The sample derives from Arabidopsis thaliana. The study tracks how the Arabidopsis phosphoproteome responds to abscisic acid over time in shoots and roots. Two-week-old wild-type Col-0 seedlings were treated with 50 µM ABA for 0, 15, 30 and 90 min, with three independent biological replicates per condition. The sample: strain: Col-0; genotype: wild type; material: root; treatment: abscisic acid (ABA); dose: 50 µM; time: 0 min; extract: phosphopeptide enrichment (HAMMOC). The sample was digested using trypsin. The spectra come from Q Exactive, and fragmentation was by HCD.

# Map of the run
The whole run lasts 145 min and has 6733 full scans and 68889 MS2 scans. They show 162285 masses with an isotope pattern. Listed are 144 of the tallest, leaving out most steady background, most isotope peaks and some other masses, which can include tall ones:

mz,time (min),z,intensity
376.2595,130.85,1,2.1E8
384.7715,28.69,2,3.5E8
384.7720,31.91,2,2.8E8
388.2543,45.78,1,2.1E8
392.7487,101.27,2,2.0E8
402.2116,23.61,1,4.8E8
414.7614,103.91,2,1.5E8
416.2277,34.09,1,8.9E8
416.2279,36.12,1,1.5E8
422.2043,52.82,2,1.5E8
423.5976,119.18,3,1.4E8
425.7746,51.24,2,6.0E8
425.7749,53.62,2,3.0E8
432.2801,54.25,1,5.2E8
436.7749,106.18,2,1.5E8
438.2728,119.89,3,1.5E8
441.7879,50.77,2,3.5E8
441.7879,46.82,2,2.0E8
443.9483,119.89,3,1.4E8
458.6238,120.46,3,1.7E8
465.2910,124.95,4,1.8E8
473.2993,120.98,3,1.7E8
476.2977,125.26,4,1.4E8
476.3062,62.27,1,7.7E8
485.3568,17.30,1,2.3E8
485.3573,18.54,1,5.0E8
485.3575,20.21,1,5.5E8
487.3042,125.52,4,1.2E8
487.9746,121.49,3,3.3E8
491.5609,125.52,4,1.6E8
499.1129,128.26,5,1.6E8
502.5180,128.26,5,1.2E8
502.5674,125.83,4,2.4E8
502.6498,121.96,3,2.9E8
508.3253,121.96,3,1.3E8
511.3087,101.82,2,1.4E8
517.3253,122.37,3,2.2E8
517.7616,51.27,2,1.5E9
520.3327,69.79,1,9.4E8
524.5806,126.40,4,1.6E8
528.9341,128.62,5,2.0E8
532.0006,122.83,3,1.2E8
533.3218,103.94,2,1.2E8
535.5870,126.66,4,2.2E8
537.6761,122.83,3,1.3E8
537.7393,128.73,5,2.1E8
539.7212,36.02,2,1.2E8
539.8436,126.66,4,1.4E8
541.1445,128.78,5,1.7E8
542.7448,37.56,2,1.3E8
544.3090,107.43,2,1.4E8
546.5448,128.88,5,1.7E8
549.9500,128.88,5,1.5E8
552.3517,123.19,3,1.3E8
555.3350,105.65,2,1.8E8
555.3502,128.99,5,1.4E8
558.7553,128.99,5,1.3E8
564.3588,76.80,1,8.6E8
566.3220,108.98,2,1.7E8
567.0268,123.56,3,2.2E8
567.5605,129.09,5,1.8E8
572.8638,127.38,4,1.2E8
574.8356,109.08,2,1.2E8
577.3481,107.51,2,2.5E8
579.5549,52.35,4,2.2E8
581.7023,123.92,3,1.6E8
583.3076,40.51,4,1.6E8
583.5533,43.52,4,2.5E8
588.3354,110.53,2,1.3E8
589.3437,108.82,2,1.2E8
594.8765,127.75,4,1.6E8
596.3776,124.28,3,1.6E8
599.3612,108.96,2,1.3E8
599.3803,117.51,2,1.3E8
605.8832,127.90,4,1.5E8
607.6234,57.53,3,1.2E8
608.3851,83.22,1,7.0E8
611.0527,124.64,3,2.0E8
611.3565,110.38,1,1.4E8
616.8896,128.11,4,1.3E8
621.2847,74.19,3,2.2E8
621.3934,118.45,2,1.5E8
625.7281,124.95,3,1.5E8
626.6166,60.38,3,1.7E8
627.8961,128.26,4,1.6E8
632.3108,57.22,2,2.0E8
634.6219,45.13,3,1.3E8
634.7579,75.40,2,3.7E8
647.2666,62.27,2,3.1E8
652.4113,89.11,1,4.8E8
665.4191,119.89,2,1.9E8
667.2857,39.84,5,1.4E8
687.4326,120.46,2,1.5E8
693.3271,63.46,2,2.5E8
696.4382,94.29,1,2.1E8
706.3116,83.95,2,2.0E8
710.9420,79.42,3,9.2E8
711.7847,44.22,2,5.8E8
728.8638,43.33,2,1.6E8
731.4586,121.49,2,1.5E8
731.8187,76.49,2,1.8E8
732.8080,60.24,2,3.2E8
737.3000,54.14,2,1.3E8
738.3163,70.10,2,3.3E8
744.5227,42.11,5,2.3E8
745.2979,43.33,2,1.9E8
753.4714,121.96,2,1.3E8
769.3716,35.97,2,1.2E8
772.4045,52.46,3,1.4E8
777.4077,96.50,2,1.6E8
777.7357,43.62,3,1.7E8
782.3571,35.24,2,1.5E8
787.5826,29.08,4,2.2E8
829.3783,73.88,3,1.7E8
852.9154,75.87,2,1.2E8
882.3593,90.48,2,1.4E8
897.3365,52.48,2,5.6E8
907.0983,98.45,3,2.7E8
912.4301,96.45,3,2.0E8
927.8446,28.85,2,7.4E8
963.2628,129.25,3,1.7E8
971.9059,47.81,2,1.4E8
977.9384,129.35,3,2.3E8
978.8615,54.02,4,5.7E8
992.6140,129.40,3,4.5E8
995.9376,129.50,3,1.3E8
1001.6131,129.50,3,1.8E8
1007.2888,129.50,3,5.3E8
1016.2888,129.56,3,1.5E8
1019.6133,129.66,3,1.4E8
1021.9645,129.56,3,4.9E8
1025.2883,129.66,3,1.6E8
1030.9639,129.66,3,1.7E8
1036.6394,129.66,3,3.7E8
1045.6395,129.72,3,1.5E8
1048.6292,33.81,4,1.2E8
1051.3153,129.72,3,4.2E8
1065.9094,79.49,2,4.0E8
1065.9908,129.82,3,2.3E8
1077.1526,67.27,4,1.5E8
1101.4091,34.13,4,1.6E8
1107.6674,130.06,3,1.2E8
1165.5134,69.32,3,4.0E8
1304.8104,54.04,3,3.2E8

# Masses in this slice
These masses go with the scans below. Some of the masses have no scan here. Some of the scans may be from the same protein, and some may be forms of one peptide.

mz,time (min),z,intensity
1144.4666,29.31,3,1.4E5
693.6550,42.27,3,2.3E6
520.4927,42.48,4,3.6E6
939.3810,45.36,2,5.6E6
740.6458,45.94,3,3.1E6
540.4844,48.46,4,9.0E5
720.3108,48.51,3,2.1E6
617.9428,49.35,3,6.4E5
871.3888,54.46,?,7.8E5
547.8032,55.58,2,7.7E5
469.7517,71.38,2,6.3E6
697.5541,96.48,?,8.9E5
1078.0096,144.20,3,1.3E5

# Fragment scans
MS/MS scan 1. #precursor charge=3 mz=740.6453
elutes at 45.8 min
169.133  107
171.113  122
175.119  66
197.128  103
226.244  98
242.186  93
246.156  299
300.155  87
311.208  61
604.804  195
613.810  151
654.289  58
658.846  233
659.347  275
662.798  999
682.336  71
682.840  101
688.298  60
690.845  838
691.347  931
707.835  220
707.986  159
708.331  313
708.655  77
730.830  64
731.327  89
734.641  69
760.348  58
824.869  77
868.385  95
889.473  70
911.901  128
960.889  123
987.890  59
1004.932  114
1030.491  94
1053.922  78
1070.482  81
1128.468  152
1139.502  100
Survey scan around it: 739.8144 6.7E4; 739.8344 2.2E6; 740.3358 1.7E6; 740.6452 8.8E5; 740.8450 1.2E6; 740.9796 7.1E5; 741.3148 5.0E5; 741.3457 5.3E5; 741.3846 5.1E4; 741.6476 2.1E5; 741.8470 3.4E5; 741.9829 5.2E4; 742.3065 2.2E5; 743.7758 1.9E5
Fragment matches: 175.119 is y1 +R; 246.156 is y2 +A; 889.473 is y8; 960.889 is y17++; 1053.922 is y19++ +GE; 171.113 is b2 +IG; 300.155 is b3 +E; 987.890 is b18++; 760.348 is y14-H3PO4++; 824.869 is y15-H3PO4++; 868.385 is y16-H3PO4++; 911.901 is y17-H3PO4++; 1004.932 is y19-H3PO4++; 707.986 is parent-H3PO4+++; 734.641 is parent-H2O+++
Likeliest peptide: IGESSES[+79.9663]SDETEATDLKDAR, probability 0.40; else IGESSESS[+79.9663]DETEATDLKDAR, probability 0.30; else IGESSESSDET[+79.9663]EATDLKDAR, probability 0.20
Protein: K(+) efflux antiporter 1, chloroplastic (KEA1, Q9ZTZ7)

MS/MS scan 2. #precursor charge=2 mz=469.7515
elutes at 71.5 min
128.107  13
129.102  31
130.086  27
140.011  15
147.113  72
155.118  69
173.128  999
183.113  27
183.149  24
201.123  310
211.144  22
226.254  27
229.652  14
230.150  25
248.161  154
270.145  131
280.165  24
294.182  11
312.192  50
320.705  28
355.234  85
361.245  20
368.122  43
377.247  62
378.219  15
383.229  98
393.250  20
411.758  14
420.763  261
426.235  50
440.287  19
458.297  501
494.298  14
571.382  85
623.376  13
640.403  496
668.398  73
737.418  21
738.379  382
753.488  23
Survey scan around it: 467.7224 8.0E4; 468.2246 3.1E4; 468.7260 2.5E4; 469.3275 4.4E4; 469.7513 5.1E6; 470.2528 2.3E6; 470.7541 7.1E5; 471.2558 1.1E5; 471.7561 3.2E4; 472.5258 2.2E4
Fragment matches: 147.113 is y1 +K; 248.161 is y2 +T; 361.245 is y3 +I; 458.297 is y4 +P; 229.652 is y4++; 571.382 is y5 +I; 738.379 is y6 +S[+79.9663]; 426.235 is y7++ +L; 201.123 is b2 +SL; 368.122 is b3 +S[+79.9663]; 129.102 is y1-H2O; 130.086 is y1-NH3; 230.150 is y2-H2O; 440.287 is y4-H2O; 640.403 is y6-H3PO4; 320.705 is y6-H3PO4++; 753.488 is y7-H3PO4; 377.247 is y7-H3PO4++; 183.113 is b2-H2O; 270.145 is b3-H3PO4; 383.229 is b4-H3PO4; 173.128 is a2; 420.763 is parent-H3PO4++; 183.149 is internal IP-CO; 211.144 is internal IP; 294.182 is internal PIT-H2O; 312.192 is internal PIT
Likeliest peptide: SLS[+79.9663]IPITK, probability 0.99
Protein: UDP-rhamnose/UDP-galactose transporter 4 (URGT4, Q8RWW7)

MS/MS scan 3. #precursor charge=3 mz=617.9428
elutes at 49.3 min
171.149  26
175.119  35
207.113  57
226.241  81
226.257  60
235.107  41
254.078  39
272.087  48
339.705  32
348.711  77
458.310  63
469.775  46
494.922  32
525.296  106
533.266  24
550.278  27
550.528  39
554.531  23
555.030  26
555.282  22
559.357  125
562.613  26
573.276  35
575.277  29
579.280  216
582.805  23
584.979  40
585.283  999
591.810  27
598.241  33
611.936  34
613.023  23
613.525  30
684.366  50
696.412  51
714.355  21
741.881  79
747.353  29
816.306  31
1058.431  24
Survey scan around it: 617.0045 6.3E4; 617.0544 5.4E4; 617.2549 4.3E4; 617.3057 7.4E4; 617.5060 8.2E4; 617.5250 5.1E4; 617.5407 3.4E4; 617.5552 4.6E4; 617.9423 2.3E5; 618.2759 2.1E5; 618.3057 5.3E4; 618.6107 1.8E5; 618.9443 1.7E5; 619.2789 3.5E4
Fragment matches: 175.119 is y1 +R; 458.310 is y4 +GIL; 559.357 is y5 +T; 696.412 is y6 +H; 348.711 is y6++; 469.775 is y8++ +IE; 591.810 is y10++ +ED; 684.366 is y12++ +GK; 741.881 is y13++ +D; 494.922 is y13+++; 533.266 is y14+++ +D; 339.705 is y6-H2O++; 582.805 is y10-H2O++; 272.087 is b3-H3PO4; 816.306 is b8-H3PO4; 1058.431 is b10-H3PO4; 598.241 is b11-H3PO4++; 585.283 is parent-H3PO4+++; 611.936 is parent-H2O+++
Likeliest peptide: S[+79.9663]SDDGKEDIEHTGILR, probability 0.55; else SS[+79.9663]DDGKEDIEHTGILR, probability 0.45
Protein: RNA-binding (RRM/RBD/RNP motifs) family protein (At3g20890, F4IWB2)

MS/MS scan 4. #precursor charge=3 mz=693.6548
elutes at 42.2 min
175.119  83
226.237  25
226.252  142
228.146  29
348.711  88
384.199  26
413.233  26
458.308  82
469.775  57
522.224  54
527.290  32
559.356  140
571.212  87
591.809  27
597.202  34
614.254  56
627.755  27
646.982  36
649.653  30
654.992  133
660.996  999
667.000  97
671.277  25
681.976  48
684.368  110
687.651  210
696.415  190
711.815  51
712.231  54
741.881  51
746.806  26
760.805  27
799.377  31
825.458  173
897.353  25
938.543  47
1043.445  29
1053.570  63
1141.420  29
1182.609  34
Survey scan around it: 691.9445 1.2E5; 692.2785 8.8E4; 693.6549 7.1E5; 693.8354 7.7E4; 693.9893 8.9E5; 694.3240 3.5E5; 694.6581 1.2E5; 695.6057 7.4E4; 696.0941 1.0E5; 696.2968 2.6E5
Fragment matches: 175.119 is y1 +R; 458.308 is y4 +GIL; 559.356 is y5 +T; 696.415 is y6 +H; 348.711 is y6++; 825.458 is y7 +E; 413.233 is y7++; 938.543 is y8 +I; 469.775 is y8++; 1053.570 is y9 +D; 527.290 is y9++; 1182.609 is y10 +E; 591.809 is y10++; 684.368 is y12++ +GK; 741.881 is y13++ +D; 228.146 is b2 +AR; 597.202 is b5 +S[+79.9663]SD; 712.231 is b6 +D; 897.353 is b8 +GK; 1141.420 is b10 +ED; 571.212 is b10++; 627.755 is b11++ +I; 760.805 is b13++ +EH; 384.199 is b4-H3PO4; 614.254 is b6-H3PO4; 671.277 is b7-H3PO4; 799.377 is b8-H3PO4; 1043.445 is b10-H3PO4; 522.224 is b10-H3PO4++; 711.815 is b13-H3PO4++; 660.996 is parent-H3PO4+++; 687.651 is parent-H2O+++
Likeliest peptide: ARS[+79.9663]SDDGKEDIEHTGILR, probability 0.60; else ARSS[+79.9663]DDGKEDIEHTGILR, probability 0.40
Protein: RNA-binding (RRM/RBD/RNP motifs) family protein (At3g20890, F4IWB2)

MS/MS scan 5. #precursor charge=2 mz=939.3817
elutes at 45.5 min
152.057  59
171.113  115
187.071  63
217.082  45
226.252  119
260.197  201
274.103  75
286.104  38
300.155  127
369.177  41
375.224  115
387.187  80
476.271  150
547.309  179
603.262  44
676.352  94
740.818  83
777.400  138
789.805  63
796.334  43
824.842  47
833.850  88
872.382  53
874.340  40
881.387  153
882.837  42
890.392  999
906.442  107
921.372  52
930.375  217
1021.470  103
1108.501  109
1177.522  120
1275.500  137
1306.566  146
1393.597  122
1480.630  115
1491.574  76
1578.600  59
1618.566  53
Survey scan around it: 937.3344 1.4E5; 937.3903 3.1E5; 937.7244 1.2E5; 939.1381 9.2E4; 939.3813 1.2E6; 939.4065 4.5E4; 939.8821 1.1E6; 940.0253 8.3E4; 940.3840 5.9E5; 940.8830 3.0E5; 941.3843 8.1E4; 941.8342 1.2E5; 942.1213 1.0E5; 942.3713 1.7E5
Fragment matches: 260.197 is y2 +LK; 375.224 is y3 +D; 476.271 is y4 +T; 547.309 is y5 +A; 676.352 is y6 +E; 777.400 is y7 +T; 906.442 is y8 +E; 1021.470 is y9 +D; 1108.501 is y10 +S; 1275.500 is y11 +S[+79.9663]; 1491.574 is y13 +SE; 1578.600 is y14 +S; 789.805 is y14++; 882.837 is y16++ +GE; 171.113 is b2 +IG; 300.155 is b3 +E; 387.187 is b4 +S; 603.262 is b6 +SE; 1618.566 is b15; 1177.522 is y11-H3PO4; 1306.566 is y12-H3PO4; 1393.597 is y13-H3PO4; 1480.630 is y14-H3PO4; 740.818 is y14-H3PO4++; 833.850 is y16-H3PO4++; 369.177 is b4-H2O; 874.340 is b9-H3PO4; 890.392 is parent-H3PO4++; 930.375 is parent-H2O++; 187.071 is internal GE; 217.082 is internal ES; 274.103 is internal GES
Likeliest peptide: IGESSES[+79.9663]SDETEATDLK, probability 0.90; else IGESSESS[+79.9663]DETEATDLK, probability 0.05
Protein: K(+) efflux antiporter 1, chloroplastic (KEA1, Q9ZTZ7)

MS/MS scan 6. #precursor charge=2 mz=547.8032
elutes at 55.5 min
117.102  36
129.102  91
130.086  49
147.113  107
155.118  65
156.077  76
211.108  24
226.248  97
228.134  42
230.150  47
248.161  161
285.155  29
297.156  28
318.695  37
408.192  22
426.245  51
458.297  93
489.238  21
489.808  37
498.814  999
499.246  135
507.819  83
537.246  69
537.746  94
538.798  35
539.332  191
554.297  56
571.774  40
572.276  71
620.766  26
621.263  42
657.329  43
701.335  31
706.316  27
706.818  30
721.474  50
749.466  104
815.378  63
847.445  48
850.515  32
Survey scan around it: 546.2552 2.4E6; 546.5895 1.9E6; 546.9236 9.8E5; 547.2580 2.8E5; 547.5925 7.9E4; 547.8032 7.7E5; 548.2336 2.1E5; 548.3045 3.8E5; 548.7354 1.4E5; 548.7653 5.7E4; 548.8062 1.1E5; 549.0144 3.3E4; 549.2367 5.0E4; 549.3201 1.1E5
Relative to scan 2, the neutral mass is about 156.10 Da heavier. The peaks in common include that scan's y1, y2 and y4.
Fragment matches: 147.113 is y1 +K; 248.161 is y2 +T; 458.297 is y4 +PI; 847.445 is b7; 129.102 is y1-H2O; 130.086 is y1-NH3; 230.150 is y2-H2O; 426.245 is b4-H3PO4; 539.332 is b5-H3PO4; 318.695 is b6-H3PO4++; 749.466 is b7-H3PO4; 850.515 is b8-H3PO4; 498.814 is parent-H3PO4++; 538.798 is parent-H2O++
Likeliest peptide: RSLS[+79.9663]IPITK, probability 0.75; else RS[+79.9663]LSIPITK, probability 0.25
Protein: UDP-rhamnose/UDP-galactose transporter 4 (URGT4, Q8RWW7)

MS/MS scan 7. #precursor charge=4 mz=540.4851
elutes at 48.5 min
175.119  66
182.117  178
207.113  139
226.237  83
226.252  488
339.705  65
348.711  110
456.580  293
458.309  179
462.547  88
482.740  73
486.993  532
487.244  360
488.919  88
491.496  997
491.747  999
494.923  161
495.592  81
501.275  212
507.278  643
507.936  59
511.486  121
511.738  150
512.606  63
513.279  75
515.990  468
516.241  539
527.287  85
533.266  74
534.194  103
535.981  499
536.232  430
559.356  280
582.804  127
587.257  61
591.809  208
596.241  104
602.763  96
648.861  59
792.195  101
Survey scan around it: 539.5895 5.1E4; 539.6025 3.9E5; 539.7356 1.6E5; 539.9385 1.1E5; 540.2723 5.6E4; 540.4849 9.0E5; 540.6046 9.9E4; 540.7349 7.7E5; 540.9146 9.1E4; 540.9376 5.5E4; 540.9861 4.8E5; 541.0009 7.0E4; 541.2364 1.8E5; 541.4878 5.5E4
Fragment matches: 175.119 is y1 +R; 458.309 is y4 +GIL; 559.356 is y5 +T; 348.711 is y6++ +H; 527.287 is y9++ +DIE; 591.809 is y10++ +E; 456.580 is y12+++ +GK; 494.923 is y13+++ +D; 533.266 is y14+++ +D; 792.195 is b6; 534.194 is b13+++; 339.705 is y6-H2O++; 582.804 is y10-H2O++; 515.990 is parent-H3PO4++++; 535.981 is parent-H2O++++; 536.232 is parent-NH3++++; 516.241 is parent-H3PO4++++ 13C
Likeliest peptide: ARS[+79.9663]S[+79.9663]DDGKEDIEHTGILR, probability 0.99
Protein: RNA-binding (RRM/RBD/RNP motifs) family protein (At3g20890, F4IWB2)

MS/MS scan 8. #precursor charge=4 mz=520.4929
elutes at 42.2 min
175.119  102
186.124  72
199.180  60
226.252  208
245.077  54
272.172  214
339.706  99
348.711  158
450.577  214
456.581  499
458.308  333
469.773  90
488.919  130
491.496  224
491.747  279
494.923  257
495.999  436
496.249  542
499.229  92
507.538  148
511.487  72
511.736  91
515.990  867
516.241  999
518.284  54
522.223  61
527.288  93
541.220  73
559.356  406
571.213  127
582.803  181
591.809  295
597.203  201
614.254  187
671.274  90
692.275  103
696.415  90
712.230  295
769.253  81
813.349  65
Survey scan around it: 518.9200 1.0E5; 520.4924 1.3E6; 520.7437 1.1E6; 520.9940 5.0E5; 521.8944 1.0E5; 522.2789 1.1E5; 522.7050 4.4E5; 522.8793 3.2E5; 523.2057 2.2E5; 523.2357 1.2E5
Compared with scan 7, this peptide measures about 79.97 Da lighter. The peaks in common include scan 7's y1, y4, y5, y6++, y9++, y10++, y12+++ and y13+++. Moved by the same mass, divided by the ion's charge: that scan's b6 to 712.230, b13+++ to 507.538.
Fragment matches: 175.119 is y1 +R; 458.308 is y4 +GIL; 559.356 is y5 +T; 696.415 is y6 +H; 348.711 is y6++; 469.773 is y8++ +IE; 527.288 is y9++ +D; 591.809 is y10++ +E; 456.581 is y12+++ +GK; 494.923 is y13+++ +D; 597.203 is b5; 712.230 is b6 +D; 769.253 is b7 +G; 571.213 is b10++ +KED; 692.275 is b12++ +IE; 507.538 is b13+++ +H; 541.220 is b14+++ +T; 339.706 is y6-H2O++; 518.284 is y9-H2O++; 582.803 is y10-H2O++; 499.229 is b5-H3PO4; 614.254 is b6-H3PO4; 671.274 is b7-H3PO4; 522.223 is b10-H3PO4++; 495.999 is parent-H3PO4++++; 515.990 is parent-H2O++++; 516.241 is parent-NH3++++; 186.124 is internal GK; 245.077 is internal ED; 496.249 is parent-H3PO4++++ 13C
Likeliest peptide: ARS[+79.9663]SDDGKEDIEHTGILR, probability 0.60; else ARSS[+79.9663]DDGKEDIEHTGILR, probability 0.40
Protein: RNA-binding (RRM/RBD/RNP motifs) family protein (At3g20890, F4IWB2)

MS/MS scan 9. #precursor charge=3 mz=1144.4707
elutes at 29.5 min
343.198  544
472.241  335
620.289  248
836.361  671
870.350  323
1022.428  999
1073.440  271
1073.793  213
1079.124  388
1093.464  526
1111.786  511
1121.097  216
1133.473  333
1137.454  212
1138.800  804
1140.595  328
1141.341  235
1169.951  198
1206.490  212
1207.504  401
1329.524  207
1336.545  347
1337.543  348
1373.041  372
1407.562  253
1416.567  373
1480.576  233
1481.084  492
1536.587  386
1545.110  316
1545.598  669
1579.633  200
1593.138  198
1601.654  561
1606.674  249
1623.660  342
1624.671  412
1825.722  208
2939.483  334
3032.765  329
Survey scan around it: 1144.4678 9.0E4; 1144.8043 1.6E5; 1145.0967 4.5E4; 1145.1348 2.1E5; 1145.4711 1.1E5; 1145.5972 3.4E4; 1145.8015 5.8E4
Fragment matches: 620.289 is y5; 836.361 is y7 +SE; 1022.428 is y9 +GE; 1093.464 is y10 +A; 1207.504 is y11 +N; 1336.545 is y12 +E; 1623.660 is y15 +GTE; 1825.722 is y17 +SN[+0.9840]; 1480.576 is y27++; 1545.110 is y28++ +E; 1601.654 is y29++ +L; 343.198 is b3 +TQL; 472.241 is b4 +E; 1606.674 is b14; 1536.587 is y28-NH3++; 1593.138 is y29-NH3++; 1138.800 is parent-NH3+++; 1337.543 is y12 13C; 1481.084 is y27++ 13C; 1624.671 is y15 13C
Likeliest peptide: TQLEESSEENKSEDSN[+0.9840]GTEENAGESEENTEK, probability 0.85
Protein: Probable methyltransferase PMT24 (At1g29470, Q6NPR7)

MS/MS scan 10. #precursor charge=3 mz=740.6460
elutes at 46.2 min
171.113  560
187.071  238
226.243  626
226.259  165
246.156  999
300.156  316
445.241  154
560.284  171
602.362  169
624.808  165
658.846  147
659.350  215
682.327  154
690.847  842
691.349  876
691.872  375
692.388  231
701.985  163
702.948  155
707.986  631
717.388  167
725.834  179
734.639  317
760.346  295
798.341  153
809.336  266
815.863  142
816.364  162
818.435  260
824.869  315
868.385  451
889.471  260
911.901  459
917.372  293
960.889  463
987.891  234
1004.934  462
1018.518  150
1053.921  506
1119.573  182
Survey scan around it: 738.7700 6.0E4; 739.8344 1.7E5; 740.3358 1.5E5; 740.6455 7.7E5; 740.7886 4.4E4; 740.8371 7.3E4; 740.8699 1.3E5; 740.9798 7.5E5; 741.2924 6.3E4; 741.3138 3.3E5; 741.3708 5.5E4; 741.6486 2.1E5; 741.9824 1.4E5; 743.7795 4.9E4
Relative to scan 5, the neutral mass is about 342.17 Da heavier. Recurring here: scan 5's b2 and b3. Shifted by that mass: scan 5's y2 to 602.362 (y5 here), y3 to 717.388 (y6 here), y4 to 818.435 (y7 here), y5 to 889.471 (y8 here), y6 to 1018.518 (y9 here).
Fragment matches: 246.156 is y2 +AR; 602.362 is y5 +LKD; 717.388 is y6 +D; 818.435 is y7 +T; 889.471 is y8 +A; 445.241 is y8++; 1018.518 is y9 +E; 1119.573 is y10 +T; 560.284 is y10++; 624.808 is y11++ +E; 682.327 is y12++ +D; 725.834 is y13++ +S; 809.336 is y14++ +S[+79.9663]; 917.372 is y16++ +SE; 960.889 is y17++ +S; 1053.921 is y19++ +GE; 702.948 is y19+++; 171.113 is b2 +IG; 300.156 is b3 +E; 987.891 is b18++; 760.346 is y14-H3PO4++; 824.869 is y15-H3PO4++; 868.385 is y16-H3PO4++; 911.901 is y17-H3PO4++; 1004.934 is y19-H3PO4++; 707.986 is parent-H3PO4+++; 734.639 is parent-H2O+++; 187.071 is internal GE
Likeliest peptide: IGESSES[+79.9663]SDETEATDLKDAR, probability 0.90; else IGESSESS[+79.9663]DETEATDLKDAR, probability 0.05
Protein: K(+) efflux antiporter 1, chloroplastic (KEA1, Q9ZTZ7)

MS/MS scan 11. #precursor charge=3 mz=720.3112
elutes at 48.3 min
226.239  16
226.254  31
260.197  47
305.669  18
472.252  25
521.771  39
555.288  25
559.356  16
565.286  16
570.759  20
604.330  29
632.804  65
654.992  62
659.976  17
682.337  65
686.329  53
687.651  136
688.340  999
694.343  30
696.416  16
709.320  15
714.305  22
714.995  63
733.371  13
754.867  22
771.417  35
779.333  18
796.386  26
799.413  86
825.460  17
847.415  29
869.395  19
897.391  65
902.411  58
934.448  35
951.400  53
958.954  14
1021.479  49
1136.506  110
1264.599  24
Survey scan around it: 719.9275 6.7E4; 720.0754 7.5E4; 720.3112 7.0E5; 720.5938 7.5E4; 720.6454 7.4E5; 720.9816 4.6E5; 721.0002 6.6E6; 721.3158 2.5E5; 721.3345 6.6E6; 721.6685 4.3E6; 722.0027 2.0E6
Fragment matches: 559.356 is y5; 696.416 is y6 +H; 825.460 is y7 +E; 733.371 is y13-NH3++; 687.651 is parent-H3PO4+++; 714.305 is parent-H2O+++
Likeliest peptide: ARS[+79.9663]S[+79.9663]DDGKEDIEHTGILR, probability 0.60
Protein: RNA-binding (RRM/RBD/RNP motifs) family protein (At3g20890, F4IWB2), if the peptide is right

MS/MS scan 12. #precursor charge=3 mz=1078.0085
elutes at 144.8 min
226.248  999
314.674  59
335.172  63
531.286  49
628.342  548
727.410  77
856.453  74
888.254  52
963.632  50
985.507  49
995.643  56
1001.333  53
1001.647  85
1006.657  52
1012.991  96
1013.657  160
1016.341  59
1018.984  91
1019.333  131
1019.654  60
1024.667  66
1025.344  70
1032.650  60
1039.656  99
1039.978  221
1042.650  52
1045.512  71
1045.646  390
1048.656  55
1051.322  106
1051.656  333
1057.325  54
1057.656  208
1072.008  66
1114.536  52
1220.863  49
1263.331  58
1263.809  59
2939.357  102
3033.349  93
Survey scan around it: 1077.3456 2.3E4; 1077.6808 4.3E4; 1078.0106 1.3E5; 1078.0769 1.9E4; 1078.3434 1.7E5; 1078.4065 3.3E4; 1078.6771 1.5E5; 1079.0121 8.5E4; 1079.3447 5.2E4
Fragment matches: no ion series assigned
Likeliest peptide: unknown

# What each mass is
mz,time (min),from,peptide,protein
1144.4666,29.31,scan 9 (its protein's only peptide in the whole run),TQLEESSEENKSEDSN[+0.9840]GTEENAGESEENTEK,At1g29470 (rests on one peptide)
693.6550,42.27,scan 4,ARS[+79.9663]SDDGKEDIEHTGILR (site uncertain),RNA-binding (RRM/RBD/RNP motifs) family protein (F4IWB2)
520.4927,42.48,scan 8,ARS[+79.9663]SDDGKEDIEHTGILR (site uncertain),RNA-binding (RRM/RBD/RNP motifs) family protein (F4IWB2)
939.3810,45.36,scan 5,IGESSES[+79.9663]SDETEATDLK (site uncertain),KEA1
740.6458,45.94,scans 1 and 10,IGESSES[+79.9663]SDETEATDLKDAR (site uncertain),KEA1
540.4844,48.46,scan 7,ARS[+79.9663]S[+79.9663]DDGKEDIEHTGILR,RNA-binding (RRM/RBD/RNP motifs) family protein (F4IWB2)
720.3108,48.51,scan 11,ARS[+79.9663]S[+79.9663]DDGKEDIEHTGILR (uncertain),"RNA-binding (RRM/RBD/RNP motifs) family protein (F4IWB2), if the peptide is right"
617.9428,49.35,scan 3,S[+79.9663]SDDGKEDIEHTGILR (site uncertain),RNA-binding (RRM/RBD/RNP motifs) family protein (F4IWB2)
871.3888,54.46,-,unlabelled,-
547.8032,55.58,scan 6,RSLS[+79.9663]IPITK (site uncertain),URGT4
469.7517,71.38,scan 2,SLS[+79.9663]IPITK,URGT4
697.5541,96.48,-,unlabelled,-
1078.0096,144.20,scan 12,unlabelled,-

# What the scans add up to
- Scans 1, 5 and 10: 2 peptides of K(+) efflux antiporter 1, chloroplastic (KEA1, Q9ZTZ7). These scans cover residues 114-133 of its 1193 residues.
- Scans 2 and 6: 2 peptides of UDP-rhamnose/UDP-galactose transporter 4 (URGT4, Q8RWW7). These scans cover residues 315-323 of its 337 residues.
- Scans 3, 4, 7 and 8: 2 peptides of RNA-binding (RRM/RBD/RNP motifs) family protein (At3g20890, F4IWB2). These scans cover residues 190-207 of its 292 residues. Scan 11 may belong here too.